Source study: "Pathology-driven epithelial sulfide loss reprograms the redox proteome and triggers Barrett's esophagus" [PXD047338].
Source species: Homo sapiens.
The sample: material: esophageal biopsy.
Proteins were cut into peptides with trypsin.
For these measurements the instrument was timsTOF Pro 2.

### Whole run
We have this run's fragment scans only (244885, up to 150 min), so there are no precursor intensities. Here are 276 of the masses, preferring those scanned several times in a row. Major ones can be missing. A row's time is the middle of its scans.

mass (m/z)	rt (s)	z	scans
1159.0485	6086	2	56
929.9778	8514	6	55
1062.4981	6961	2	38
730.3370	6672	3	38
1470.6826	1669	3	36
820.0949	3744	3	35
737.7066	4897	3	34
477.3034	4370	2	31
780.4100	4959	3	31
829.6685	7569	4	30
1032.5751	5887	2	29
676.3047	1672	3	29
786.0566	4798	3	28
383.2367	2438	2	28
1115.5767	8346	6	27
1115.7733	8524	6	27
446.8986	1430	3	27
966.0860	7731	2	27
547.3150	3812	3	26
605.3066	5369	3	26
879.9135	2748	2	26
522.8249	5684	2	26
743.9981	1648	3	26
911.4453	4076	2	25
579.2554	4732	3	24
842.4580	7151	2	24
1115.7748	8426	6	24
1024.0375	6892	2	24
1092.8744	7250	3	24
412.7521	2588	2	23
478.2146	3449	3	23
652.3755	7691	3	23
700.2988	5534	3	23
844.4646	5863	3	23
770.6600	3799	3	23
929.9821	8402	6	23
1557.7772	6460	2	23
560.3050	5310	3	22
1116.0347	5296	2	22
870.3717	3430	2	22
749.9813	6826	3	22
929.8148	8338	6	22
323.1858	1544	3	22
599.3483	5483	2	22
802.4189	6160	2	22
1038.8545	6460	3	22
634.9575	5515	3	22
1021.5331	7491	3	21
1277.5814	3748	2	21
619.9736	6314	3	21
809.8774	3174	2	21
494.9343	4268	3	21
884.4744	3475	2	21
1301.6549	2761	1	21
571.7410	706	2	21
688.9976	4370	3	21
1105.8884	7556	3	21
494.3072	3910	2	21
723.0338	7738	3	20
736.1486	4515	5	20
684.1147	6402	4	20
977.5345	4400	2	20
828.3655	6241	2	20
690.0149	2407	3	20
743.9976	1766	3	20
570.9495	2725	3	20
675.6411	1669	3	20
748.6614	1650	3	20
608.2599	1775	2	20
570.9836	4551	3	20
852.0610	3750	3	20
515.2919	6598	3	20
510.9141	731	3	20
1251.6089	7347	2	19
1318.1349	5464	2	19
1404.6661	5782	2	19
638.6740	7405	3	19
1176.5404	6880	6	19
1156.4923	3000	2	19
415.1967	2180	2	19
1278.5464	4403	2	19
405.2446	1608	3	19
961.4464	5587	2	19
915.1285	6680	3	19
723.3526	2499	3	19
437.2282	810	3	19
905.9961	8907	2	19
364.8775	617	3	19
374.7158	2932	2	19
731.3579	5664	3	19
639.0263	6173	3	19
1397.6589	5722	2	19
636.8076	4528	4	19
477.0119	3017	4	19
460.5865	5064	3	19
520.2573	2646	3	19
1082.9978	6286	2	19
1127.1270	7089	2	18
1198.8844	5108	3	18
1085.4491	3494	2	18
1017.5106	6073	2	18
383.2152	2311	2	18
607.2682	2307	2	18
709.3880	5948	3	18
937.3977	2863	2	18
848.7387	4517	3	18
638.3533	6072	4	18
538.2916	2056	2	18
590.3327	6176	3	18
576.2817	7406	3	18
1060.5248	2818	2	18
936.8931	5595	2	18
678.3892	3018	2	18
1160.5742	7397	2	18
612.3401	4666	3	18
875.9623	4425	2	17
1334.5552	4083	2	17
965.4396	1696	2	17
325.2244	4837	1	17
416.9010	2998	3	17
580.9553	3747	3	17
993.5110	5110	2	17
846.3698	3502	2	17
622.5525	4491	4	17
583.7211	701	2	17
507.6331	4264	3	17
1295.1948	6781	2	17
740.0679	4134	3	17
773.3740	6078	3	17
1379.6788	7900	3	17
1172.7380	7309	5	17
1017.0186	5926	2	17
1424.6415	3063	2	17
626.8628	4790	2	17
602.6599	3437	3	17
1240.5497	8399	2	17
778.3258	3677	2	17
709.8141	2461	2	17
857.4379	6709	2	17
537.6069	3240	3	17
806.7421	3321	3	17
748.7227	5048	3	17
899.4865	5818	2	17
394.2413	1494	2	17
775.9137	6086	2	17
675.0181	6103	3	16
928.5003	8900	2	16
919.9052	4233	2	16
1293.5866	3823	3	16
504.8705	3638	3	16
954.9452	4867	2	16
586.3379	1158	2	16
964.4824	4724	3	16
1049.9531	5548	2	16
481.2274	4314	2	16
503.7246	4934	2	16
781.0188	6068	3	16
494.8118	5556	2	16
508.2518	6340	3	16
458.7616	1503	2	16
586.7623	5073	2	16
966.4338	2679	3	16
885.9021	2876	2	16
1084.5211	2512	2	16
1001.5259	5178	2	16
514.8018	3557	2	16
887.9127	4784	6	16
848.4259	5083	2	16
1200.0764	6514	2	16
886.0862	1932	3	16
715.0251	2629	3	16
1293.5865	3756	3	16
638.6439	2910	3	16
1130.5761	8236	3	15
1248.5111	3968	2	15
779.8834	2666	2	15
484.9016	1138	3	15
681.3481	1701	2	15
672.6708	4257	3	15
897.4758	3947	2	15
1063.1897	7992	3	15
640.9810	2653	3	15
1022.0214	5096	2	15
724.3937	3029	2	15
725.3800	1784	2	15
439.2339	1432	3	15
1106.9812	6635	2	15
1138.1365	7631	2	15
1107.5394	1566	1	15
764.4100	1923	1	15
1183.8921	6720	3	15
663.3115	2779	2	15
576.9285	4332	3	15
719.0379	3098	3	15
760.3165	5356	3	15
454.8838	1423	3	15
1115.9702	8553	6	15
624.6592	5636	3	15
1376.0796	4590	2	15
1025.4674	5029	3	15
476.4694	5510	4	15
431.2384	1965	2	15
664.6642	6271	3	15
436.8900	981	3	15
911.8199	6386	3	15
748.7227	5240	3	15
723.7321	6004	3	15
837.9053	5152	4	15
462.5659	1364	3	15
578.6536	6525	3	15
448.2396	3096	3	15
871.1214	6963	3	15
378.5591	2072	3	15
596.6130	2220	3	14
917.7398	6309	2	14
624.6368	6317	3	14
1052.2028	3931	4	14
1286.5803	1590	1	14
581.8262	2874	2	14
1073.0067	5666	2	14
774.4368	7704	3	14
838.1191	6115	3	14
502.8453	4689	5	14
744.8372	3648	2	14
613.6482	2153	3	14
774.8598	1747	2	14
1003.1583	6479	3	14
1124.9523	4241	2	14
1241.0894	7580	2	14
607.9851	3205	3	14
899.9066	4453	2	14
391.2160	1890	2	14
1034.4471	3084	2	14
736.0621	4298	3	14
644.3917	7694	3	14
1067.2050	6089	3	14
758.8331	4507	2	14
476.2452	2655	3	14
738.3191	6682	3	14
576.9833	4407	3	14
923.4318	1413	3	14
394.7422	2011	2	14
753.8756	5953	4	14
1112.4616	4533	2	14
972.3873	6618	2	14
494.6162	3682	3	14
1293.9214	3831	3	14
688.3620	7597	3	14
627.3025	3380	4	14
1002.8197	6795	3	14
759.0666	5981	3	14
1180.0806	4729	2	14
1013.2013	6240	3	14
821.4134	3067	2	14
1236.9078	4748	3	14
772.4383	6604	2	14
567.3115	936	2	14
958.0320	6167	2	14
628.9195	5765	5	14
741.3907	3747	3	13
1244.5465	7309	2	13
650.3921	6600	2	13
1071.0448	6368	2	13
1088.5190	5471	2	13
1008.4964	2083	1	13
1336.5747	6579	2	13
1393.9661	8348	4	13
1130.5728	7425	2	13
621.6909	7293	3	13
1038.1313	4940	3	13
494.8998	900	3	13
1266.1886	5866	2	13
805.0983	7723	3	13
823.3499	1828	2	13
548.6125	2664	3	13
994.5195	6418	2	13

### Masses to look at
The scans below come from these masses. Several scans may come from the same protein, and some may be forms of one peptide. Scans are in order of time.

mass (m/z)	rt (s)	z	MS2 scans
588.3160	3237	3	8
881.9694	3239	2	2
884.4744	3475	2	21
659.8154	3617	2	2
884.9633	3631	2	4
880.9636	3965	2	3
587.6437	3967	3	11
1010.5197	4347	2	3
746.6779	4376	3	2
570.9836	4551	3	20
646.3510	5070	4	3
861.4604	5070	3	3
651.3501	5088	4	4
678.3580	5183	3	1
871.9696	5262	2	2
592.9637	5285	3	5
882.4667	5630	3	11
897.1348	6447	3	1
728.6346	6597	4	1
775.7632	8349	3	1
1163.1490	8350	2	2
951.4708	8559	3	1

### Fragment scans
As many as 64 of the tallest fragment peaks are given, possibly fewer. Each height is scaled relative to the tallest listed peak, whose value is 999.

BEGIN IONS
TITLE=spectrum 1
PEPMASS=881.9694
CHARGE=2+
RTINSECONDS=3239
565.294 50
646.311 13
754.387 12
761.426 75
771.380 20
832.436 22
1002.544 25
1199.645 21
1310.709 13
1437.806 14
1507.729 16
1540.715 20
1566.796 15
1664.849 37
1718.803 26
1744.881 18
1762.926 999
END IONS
Peak identities:
565.294	y5
761.426	y7
1566.796	y14
832.436	y15^2
1002.544	b9
1762.926	precursor
Leading candidate: VPEQGYTKVPVPGYTK
Reliability: very likely

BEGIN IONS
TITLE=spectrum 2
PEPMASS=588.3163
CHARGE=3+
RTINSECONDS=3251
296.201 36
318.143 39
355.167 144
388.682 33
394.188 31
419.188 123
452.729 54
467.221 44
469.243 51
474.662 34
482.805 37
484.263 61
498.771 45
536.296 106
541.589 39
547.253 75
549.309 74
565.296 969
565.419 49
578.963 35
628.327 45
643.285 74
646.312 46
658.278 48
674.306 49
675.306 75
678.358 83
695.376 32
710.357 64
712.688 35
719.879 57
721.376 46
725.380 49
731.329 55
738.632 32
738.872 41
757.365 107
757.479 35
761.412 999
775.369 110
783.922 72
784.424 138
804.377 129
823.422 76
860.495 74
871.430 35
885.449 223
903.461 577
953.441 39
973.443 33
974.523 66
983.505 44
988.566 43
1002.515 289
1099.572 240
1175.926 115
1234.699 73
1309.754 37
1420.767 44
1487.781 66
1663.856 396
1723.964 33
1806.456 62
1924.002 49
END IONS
Peak identities:
565.296	y5
761.412	y7
860.495	y8
988.566	y9
783.922	y14^2
1663.856	y15
674.306	b6
775.369	b7
903.461	b8
1002.515	b9
1099.572	b10
394.188	y3-17
1234.699	y11-18
1420.767	y13-17
823.422	y15-18^2
757.365	b7-18
885.449	b8-18
646.312	a6
974.523	a9
318.143	PGY internal
419.188	PGYT internal
Leading candidate: VPEQGYTKVPVPGYTK
Reliability: near certain

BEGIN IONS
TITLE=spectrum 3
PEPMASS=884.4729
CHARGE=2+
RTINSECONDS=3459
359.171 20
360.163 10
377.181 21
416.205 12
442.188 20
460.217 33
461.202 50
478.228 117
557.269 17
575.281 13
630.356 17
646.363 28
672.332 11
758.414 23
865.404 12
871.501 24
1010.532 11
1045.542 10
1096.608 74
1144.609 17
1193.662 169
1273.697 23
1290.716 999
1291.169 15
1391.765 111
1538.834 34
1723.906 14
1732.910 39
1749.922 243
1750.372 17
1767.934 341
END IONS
Peak identities:
630.356	y5
758.414	y6
871.501	y7
1096.608	y9
1193.662	y10
1290.716	y11
1391.765	y12
1538.834	y13
377.181	b3
478.228	b4
575.281	b5
672.332	b6
1010.532	b9
1273.697	y11-17
359.171	b3-18
460.217	b4-18
461.202	b4-17
557.269	b5-18
1767.934	precursor
Leading candidate: QTFTPPPQLQQQQVK
Reliability: near certain

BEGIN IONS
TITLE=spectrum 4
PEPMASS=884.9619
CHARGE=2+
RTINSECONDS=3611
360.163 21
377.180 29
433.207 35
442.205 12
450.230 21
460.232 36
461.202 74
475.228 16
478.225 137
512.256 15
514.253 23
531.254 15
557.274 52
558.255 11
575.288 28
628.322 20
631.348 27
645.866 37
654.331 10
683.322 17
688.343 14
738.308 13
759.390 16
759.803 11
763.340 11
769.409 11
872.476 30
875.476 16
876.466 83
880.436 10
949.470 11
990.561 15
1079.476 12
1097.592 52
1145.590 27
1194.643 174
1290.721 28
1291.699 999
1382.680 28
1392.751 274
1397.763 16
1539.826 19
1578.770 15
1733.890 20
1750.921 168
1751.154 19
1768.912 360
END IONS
Peak identities:
631.348	y5
759.390	y6
872.476	y7
1097.592	y9
1194.643	y10
1291.699	y11
1392.751	y12
1539.826	y13
377.180	b3
478.225	b4
575.288	b5
461.202	b4-17
557.274	b5-18
558.255	b5-17
654.331	b6-18
880.436	b8-17
450.230	a4
876.466	precursor-17^2
1768.912	precursor
Leading candidate: QTFTPPPQLQQ[+0.9840]QQVK
Reliability: long shot
Next best: QTFTPPPQLQQQQ[+0.9840]VK, long shot; QTFTPPPQLQQQ[+0.9840]QVK, long shot; QTFTPPPQLQ[+0.9840]QQQVK, long shot

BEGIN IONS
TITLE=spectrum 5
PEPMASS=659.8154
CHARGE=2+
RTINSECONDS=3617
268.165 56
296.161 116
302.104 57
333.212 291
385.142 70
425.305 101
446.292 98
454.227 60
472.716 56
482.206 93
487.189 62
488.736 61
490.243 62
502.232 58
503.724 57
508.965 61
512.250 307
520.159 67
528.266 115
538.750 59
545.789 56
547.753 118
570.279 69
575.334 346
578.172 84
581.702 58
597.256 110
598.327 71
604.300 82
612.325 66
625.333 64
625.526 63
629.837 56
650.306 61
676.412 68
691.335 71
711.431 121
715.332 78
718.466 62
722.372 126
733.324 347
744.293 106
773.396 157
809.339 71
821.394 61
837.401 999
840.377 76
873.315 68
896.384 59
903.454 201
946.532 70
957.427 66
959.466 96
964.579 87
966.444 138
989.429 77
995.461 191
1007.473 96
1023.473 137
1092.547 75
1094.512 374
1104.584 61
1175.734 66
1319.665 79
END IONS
Peak identities:
333.212	y3
446.292	y4
575.334	y5
722.372	y6
837.401	y7
966.444	y8
1023.473	y9
1094.512	y10
547.753	y10^2
604.300	y11^2
296.161	b3
597.256	b6
744.293	b7
873.315	b8
959.466	y9-64
503.724	y9-17^2
538.750	y10-18^2
268.165	a3
Leading candidate: [-17.0265]-QLAGEDM[+15.9949]EISVK
Reliability: near certain

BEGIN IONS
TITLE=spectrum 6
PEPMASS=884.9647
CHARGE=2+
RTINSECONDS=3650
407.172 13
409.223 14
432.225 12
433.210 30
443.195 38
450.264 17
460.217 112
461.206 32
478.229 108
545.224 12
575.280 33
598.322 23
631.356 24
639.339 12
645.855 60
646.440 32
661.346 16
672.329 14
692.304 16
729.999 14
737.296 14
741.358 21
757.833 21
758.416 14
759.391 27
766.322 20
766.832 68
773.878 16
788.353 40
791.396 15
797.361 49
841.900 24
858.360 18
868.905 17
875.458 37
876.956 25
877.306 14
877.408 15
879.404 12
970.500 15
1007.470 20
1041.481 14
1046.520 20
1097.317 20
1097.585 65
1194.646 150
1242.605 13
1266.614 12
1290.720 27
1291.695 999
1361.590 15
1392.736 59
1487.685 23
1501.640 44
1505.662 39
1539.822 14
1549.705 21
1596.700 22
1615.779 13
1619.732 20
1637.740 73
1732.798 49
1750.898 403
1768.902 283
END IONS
Peak identities:
759.391	y6
1097.585	y9
1194.646	y10
1291.695	y11
1392.736	y12
1539.822	y13
478.229	b4
575.280	b5
672.329	b6
460.217	b4-18
461.206	b4-17
Leading candidate: QTFTPPPQLQ[+0.9840]QQQVK
Reliability: long shot
Next best: QTFTPPPQ[+0.9840]LQQQQVK, long shot; QTFTPPPQLQQ[+0.9840]QQVK, long shot; QTFTPPPQLQQQ[+0.9840]QVK, long shot

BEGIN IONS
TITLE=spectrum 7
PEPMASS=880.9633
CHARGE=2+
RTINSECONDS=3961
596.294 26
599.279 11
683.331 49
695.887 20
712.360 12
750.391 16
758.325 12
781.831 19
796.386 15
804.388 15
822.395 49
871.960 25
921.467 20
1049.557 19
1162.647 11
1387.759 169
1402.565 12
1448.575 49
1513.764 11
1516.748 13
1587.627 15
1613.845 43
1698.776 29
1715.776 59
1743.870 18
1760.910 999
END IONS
Peak identities:
596.294	y5
822.395	y7
921.467	y8
1049.557	y9
1162.647	y10
1387.759	y13
1613.845	y15
599.279	b6
712.360	b7
1513.764	b14
804.388	y7-18
750.391	y14-17^2
871.960	precursor-18^2
1760.910	precursor
Leading candidate: FPEPGAIKVPEQGYTK
Reliability: near certain

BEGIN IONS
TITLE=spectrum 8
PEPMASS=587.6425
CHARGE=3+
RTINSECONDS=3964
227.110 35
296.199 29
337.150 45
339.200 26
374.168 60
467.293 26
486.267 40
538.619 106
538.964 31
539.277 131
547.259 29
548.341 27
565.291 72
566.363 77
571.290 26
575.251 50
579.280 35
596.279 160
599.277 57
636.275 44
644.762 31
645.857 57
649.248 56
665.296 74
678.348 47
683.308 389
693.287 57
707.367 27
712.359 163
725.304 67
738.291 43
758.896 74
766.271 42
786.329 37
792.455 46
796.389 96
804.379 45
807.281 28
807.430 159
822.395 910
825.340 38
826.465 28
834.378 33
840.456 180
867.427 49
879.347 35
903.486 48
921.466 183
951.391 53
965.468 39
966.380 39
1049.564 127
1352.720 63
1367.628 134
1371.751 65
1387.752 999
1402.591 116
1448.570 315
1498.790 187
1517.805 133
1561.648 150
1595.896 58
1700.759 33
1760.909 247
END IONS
The same neutral mass as scan 7, at another charge and at about the same time. The peaks in common include scan 7's b6, b7, y7, y8, y9 and y13.
Peak identities:
822.395	y7
921.466	y8
1049.564	y9
645.857	y12^2
1387.752	y13
758.896	y14^2
807.430	y15^2
538.619	y15^3
374.168	b3
599.277	b6
712.359	b7
840.456	b8
579.280	y5-17
804.379	y7-18
1498.790	y14-18
1760.909	precursor
339.200	PGAI internal
467.293	PGAIK internal
565.291	PEPGAI internal
566.363	PGAIKV internal
Leading candidate: FPEPGAIKVPEQGYTK
Reliability: near certain

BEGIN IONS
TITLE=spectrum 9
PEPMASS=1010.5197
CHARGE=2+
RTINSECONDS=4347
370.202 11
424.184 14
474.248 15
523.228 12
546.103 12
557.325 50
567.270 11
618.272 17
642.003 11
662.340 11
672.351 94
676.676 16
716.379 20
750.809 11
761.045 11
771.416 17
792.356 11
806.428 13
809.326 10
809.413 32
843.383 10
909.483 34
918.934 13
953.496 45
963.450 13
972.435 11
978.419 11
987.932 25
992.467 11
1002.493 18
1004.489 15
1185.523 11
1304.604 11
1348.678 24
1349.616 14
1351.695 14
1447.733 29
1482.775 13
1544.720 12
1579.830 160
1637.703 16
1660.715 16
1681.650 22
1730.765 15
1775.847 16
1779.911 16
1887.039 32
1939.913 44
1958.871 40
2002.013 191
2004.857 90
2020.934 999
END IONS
Peak identities:
474.248	y4
672.351	y6
771.416	y7
1482.775	y13
1579.830	y14
1348.678	b12
424.184	b4-17
618.272	b6-17
843.383	b8-17
972.435	b9-17
Leading candidate: QPSQPPPQEIFVPTTKEP
Reliability: very likely

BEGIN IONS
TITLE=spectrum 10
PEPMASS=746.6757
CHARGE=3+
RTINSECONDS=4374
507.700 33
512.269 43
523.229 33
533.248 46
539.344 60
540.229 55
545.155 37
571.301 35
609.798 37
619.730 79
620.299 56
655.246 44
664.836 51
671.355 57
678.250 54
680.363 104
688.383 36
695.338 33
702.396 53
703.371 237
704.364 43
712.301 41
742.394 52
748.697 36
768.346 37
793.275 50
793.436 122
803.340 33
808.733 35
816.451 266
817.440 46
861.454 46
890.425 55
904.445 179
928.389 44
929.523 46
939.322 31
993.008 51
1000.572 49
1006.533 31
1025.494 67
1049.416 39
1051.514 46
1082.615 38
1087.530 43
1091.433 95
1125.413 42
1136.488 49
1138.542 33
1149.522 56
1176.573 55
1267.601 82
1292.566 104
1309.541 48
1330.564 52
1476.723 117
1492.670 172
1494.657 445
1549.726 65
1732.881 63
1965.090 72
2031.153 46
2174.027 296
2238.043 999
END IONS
Peak identities:
703.371	y6
816.451	y7
929.523	y8
1000.572	y9
1732.881	y16
1091.433	b10
619.730	b11^2
655.246	b12^2
768.346	b14^2
545.155	b5-18
Leading candidate: [+42.0106]-M[+15.9949]DNSGKEAEAM[+15.9949]ALLAEAERK
Reliability: very likely

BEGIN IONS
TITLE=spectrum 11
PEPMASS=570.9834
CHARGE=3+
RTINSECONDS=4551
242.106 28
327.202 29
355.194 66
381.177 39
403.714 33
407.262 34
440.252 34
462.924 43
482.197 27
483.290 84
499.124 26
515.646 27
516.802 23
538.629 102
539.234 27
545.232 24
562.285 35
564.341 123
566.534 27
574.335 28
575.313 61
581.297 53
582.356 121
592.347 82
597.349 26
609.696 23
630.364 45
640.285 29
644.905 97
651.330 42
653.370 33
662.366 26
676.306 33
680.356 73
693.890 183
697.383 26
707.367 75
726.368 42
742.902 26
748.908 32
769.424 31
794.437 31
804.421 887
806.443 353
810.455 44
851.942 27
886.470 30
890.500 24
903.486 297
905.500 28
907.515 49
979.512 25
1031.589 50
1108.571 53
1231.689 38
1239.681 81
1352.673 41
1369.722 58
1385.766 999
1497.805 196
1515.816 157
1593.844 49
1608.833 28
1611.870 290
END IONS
Peak identities:
407.262	y3
592.347	y5
707.367	y6
804.421	y7
903.486	y8
1031.589	y9
1231.689	y11
1385.766	y13
1611.870	y15
806.443	y15^2
680.356	b7
907.515	b9
726.368	b14^2
575.313	y5-17
886.470	y8-17
1497.805	y14-17
748.908	y14-18^2
1593.844	y15-18
890.500	b9-17
355.194	PGSI internal
381.177	PEPG internal
483.290	PGSIK internal
545.232	PDQGF internal
582.356	PGSIKV internal
Leading candidate: VPEPGSIKVPDQGFIK
Reliability: near certain

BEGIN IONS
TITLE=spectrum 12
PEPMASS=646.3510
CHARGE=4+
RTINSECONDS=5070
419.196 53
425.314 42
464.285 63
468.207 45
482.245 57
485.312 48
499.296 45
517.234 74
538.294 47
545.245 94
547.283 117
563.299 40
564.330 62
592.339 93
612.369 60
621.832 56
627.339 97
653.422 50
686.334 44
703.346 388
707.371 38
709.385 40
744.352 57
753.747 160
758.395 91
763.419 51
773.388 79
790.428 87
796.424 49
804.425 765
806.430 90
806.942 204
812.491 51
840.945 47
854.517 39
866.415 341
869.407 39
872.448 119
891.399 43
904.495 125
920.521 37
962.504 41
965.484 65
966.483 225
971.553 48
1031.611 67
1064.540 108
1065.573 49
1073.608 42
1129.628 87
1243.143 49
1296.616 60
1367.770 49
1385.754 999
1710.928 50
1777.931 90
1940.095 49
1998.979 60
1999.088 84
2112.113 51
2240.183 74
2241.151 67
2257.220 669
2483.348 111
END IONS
Relative to scan 11, this peptide measures about 871.45 Da heavier. The peaks in common include that scan's y5, y6, y7, y13 and y15^2. Shifted by that mass: that scan's y15 to 2483.348 (y23 here).
Peak identities:
464.285	y4
592.339	y5
707.371	y6
804.425	y7
1385.754	y13
806.430	y15^2
1710.928	y16
1940.095	y18
2257.220	y21
2483.348	y23
744.352	b7
872.448	b8
564.330	y10-17^2
1367.770	y13-18
2240.183	y21-17
468.207	PEPGS internal
547.283	PGYTK internal
Leading candidate: VPEPGYTKVPEPGSIKVPDQGFIK
Reliability: very likely

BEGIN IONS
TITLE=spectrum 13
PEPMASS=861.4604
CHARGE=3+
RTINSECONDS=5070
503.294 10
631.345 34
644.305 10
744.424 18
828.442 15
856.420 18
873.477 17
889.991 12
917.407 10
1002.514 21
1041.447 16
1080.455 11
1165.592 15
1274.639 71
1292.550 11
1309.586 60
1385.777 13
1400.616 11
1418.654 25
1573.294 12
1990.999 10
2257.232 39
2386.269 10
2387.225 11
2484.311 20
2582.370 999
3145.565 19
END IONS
Peak identities:
1385.777	y13
2257.232	y21
2386.269	y22
828.442	y23^3
889.991	b17^2
2582.370	precursor
Leading candidate: VPEPGYTKVPEPGSIKVPDQGFIK
Reliability: toss-up

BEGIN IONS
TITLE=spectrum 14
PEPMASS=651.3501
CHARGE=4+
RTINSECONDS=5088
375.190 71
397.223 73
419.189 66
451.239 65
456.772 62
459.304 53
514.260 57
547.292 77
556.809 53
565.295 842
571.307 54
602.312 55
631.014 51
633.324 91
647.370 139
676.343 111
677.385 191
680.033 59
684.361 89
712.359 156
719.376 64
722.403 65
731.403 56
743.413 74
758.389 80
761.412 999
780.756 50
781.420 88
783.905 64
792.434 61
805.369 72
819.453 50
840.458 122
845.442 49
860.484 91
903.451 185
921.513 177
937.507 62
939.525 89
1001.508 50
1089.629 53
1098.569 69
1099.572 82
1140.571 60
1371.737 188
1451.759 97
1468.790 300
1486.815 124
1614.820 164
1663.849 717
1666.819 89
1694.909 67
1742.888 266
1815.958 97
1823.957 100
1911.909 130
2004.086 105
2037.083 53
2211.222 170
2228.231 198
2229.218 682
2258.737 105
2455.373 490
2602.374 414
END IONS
Compared with scan 2, the neutral mass is about 839.44 Da heavier. Recurring here: that scan's y5, y7, y8, y14^2 and y15. Shifted by that mass: that scan's b7 to 1614.820 (b15 here), b8 to 1742.888 (b16 here).
Peak identities:
565.295	y5
761.412	y7
860.484	y8
1089.629	y10
719.376	y13^2
783.905	y14^2
1663.849	y15
631.014	y17^3
2004.086	y18
2229.218	y21
712.359	b7
840.458	b8
939.525	b9
1614.820	b15
1742.888	b16
680.033	b19^3
731.403	b21^3
547.292	y5-18
743.413	y7-18
937.507	y17-17^2
2211.222	y21-18
921.513	b9-18
1823.957	b17-18
2602.374	precursor
419.189	PGYT internal
514.260	PVPGY internal
Leading candidate: FPEPGAIKVPEQGYTKVPVPGYTK
Reliability: near certain

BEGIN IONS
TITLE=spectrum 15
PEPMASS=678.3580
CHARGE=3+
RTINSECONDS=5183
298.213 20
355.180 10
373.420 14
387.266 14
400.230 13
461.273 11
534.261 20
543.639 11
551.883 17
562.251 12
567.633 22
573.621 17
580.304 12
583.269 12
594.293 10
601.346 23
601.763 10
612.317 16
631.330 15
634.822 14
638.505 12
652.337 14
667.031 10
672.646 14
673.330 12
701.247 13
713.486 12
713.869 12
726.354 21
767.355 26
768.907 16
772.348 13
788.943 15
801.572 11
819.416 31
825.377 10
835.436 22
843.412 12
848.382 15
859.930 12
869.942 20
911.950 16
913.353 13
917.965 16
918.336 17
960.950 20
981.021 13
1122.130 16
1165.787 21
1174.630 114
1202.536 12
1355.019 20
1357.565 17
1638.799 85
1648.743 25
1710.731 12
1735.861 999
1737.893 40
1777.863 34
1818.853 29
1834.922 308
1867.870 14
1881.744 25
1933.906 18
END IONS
Peak identities:
387.266	y3
835.436	y7
1174.630	y10
652.337	y11^2
1638.799	y14
1735.861	y15
1834.922	y16
917.965	y16^2
612.317	y16^3
298.213	b3
859.930	y15-17^2
562.251	PSTFE internal
Leading candidate: VVVPSTFEPNKEGDFVLR
Reliability: likely

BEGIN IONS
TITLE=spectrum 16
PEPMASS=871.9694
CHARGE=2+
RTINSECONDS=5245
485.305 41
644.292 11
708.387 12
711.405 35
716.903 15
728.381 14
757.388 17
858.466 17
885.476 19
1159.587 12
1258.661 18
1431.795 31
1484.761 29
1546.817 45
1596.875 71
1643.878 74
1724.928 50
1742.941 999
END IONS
Peak identities:
485.305	y5
711.405	y7
858.466	y8
1431.795	y13
1546.817	y14
1643.878	y15
644.292	b6
757.388	b7
885.476	b8
1258.661	b11
1742.941	precursor
Leading candidate: VPDQGFIKFPEPGAIK
Reliability: near certain

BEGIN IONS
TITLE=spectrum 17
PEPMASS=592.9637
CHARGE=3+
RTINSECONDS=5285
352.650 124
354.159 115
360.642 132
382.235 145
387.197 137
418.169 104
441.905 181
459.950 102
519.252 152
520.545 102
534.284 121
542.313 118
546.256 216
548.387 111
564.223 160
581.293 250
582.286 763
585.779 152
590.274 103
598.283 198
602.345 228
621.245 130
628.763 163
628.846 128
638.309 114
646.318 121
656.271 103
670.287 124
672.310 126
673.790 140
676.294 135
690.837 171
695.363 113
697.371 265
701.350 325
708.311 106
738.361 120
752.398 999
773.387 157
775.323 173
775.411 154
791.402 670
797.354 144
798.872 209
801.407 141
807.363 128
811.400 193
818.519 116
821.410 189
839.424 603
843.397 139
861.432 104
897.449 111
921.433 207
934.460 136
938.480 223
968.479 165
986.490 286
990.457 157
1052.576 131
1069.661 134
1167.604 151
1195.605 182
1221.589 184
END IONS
Peak identities:
582.286	y6
695.363	y7
752.398	y8
839.424	y9
986.490	y10
791.402	b7
1195.605	b11
821.410	y9-18
968.479	y10-18
773.387	b7-18
387.197	b7-18^2
1167.604	a11
Leading candidate: VKNSQSFFSGLFGGSSK
Reliability: very likely

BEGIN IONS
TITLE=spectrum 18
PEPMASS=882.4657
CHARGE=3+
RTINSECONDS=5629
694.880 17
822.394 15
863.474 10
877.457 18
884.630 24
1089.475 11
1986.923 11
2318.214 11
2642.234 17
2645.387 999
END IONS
Peak identities:
822.394	y7
2645.387	precursor
Leading candidate: VPDQGFIKFPEPGAIKVPEQGYTK
Reliability: toss-up

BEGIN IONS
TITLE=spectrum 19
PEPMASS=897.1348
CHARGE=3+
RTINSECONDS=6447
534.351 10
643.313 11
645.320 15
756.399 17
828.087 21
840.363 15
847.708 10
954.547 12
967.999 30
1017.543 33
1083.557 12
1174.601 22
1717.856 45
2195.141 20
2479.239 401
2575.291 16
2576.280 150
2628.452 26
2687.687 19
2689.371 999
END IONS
Peak identities:
1174.601	y10
2479.239	y22
2576.280	y23
756.399	b7
954.547	b9
1717.856	y15-18
2689.371	precursor
645.320	PGEYVV internal
Leading candidate: LPPGEYVVVPSTFEPNKEGDFVLR
Reliability: toss-up

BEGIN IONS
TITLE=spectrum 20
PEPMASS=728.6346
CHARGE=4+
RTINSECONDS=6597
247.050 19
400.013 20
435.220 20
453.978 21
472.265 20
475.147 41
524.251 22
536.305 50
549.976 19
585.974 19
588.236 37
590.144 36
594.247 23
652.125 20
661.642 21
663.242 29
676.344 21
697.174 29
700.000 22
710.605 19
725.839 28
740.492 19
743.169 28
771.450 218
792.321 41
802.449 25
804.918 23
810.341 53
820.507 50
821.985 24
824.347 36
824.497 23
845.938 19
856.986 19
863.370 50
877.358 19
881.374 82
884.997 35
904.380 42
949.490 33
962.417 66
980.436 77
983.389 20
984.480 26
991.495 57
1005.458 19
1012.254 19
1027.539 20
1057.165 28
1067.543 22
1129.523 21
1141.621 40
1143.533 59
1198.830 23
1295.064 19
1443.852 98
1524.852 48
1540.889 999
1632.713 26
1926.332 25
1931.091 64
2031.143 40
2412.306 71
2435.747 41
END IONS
Peak identities:
820.507	y7
1443.852	y13
1540.889	y14
884.997	y16^2
2031.143	y18
810.341	b7
881.374	b8
980.436	b9
475.147	b4-18
588.236	b5-18
792.321	b7-18
863.370	b8-18
962.417	b9-18
536.305	PPELV internal
Leading candidate: DM[+15.9949]ETIGFAVYEVPPELVGQPAVHLKR
Reliability: very likely

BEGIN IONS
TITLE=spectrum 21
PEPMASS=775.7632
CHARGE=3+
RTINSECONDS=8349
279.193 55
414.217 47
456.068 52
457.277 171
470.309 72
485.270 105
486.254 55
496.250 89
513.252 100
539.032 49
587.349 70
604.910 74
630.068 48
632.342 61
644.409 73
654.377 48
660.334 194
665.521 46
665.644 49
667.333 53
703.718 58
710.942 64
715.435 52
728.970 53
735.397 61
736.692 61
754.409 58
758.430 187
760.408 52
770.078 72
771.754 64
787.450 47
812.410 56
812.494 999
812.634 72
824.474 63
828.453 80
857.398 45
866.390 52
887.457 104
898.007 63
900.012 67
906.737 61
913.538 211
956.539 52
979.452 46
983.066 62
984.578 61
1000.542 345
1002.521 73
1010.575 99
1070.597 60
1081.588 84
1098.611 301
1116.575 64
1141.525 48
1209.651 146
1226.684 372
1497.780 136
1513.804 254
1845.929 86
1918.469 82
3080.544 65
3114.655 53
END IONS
Peak identities:
279.193	y5^2
644.409	y6
715.435	y7
812.494	y8
913.538	y9
457.277	y9^2
1098.611	y11
1226.684	y12
660.334	b6
887.457	b8
1000.542	b9
1513.804	b14
1010.575	y10-17
654.377	y13-18^2
824.474	y16-18^2
898.007	y17-18^2
983.066	y19-18^2
1081.588	b10-18
1209.651	b11-18
632.342	a6
Leading candidate: VDQGLFVQLVQANTPASLVGLR
Reliability: very likely

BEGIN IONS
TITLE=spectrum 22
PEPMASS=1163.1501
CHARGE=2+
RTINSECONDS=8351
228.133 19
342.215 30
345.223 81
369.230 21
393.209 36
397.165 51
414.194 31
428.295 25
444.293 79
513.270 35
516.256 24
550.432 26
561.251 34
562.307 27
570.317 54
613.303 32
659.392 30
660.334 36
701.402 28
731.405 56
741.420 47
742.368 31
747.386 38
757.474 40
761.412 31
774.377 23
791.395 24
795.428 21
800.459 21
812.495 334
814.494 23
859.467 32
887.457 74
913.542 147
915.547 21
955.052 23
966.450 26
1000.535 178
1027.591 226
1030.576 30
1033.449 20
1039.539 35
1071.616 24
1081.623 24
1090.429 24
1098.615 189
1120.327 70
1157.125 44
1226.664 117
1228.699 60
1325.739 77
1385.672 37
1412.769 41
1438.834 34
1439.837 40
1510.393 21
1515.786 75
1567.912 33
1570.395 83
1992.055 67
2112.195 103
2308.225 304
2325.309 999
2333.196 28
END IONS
Same neutral mass as scan 21, in a different charge state and at about the same time. The peaks in common include that scan's b6, b8, b9, y8, y9, y11 and y12.
Peak identities:
345.223	y3
444.293	y4
812.495	y8
913.542	y9
1027.591	y10
1098.615	y11
1226.664	y12
1325.739	y13
1438.834	y14
513.270	b5
660.334	b6
887.457	b8
1000.535	b9
1412.769	b13
955.052	y18-17^2
742.368	b7-17
1081.623	b10-18
859.467	a8
414.194	DQGL internal
1439.837	y14 iso1
Leading candidate: VDQGLFVQLVQANTPASLVGLR
Reliability: near certain

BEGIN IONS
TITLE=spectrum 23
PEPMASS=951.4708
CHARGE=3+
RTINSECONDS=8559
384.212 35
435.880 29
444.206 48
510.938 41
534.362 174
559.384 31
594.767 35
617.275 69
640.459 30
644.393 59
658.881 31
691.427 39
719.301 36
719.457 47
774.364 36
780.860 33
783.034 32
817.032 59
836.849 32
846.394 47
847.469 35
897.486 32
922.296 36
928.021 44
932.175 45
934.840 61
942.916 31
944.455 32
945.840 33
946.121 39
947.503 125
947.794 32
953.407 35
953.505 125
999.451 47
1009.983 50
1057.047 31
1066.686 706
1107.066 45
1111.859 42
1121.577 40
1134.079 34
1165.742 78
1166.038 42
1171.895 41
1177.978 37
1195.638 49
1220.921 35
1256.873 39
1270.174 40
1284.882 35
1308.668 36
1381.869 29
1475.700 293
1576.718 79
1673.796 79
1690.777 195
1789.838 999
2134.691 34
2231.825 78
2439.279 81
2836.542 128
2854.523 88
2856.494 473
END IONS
Peak identities: -
Leading candidate: unknown

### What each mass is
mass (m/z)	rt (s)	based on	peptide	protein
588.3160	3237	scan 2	VPEQGYTKVPVPGYTK	SPRR3
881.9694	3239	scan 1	VPEQGYTKVPVPGYTK	SPRR3
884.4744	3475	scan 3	QTFTPPPQLQQQQVK	SPRR3
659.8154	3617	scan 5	[-17.0265]-QLAGEDM[+15.9949]EISVK	CAPN1
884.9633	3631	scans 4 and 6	QTFTPPPQLQQ[+0.9840]QQVK (site uncertain)	SPRR3
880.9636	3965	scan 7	FPEPGAIKVPEQGYTK	SPRR3
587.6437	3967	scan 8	FPEPGAIKVPEQGYTK	SPRR3
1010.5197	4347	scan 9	QPSQPPPQEIFVPTTKEP	SPRR3
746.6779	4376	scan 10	[+42.0106]-M[+15.9949]DNSGKEAEAM[+15.9949]ALLAEAERK	NAPA
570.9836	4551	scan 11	VPEPGSIKVPDQGFIK	SPRR3
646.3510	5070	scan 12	VPEPGYTKVPEPGSIKVPDQGFIK	SPRR3
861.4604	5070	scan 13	VPEPGYTKVPEPGSIKVPDQGFIK (uncertain)	SPRR3, if the peptide is right
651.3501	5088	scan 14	FPEPGAIKVPEQGYTKVPVPGYTK	SPRR3
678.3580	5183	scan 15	VVVPSTFEPNKEGDFVLR (uncertain)	CAPN1, if the peptide is right
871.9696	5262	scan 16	VPDQGFIKFPEPGAIK	SPRR3
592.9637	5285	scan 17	VKNSQSFFSGLFGGSSK	NAPA
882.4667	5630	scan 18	VPDQGFIKFPEPGAIKVPEQGYTK (uncertain)	SPRR3, if the peptide is right
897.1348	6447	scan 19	LPPGEYVVVPSTFEPNKEGDFVLR (uncertain)	CAPN1, if the peptide is right
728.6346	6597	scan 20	DM[+15.9949]ETIGFAVYEVPPELVGQPAVHLKR	CAPN1
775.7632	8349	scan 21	VDQGLFVQLVQANTPASLVGLR	SDCBP2
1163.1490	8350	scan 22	VDQGLFVQLVQANTPASLVGLR	SDCBP2
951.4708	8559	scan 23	not assigned	-

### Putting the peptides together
- Scans 1, 2, 3, 4, 7, 8, 9, 11, 12, 14 and 16: 8 peptides of Small proline-rich protein 3 (SPRR3, Q9UBC9). These scans cover residues 8-40 and 101-148 of its 169 residues. Scans 6, 13 and 18 may belong here too.
- Scans 5 and 20: 2 peptides of Calpain-1 catalytic subunit (CAPN1, P07384). These scans cover residues 437-462 and 553-564 of its 714 residues. Scans 15 and 19 may belong here too.
- Scans 10 and 17: 2 peptides of Alpha-soluble NSF attachment protein (NAPA, P54920). These scans cover residues 1-37 of its 295 residues.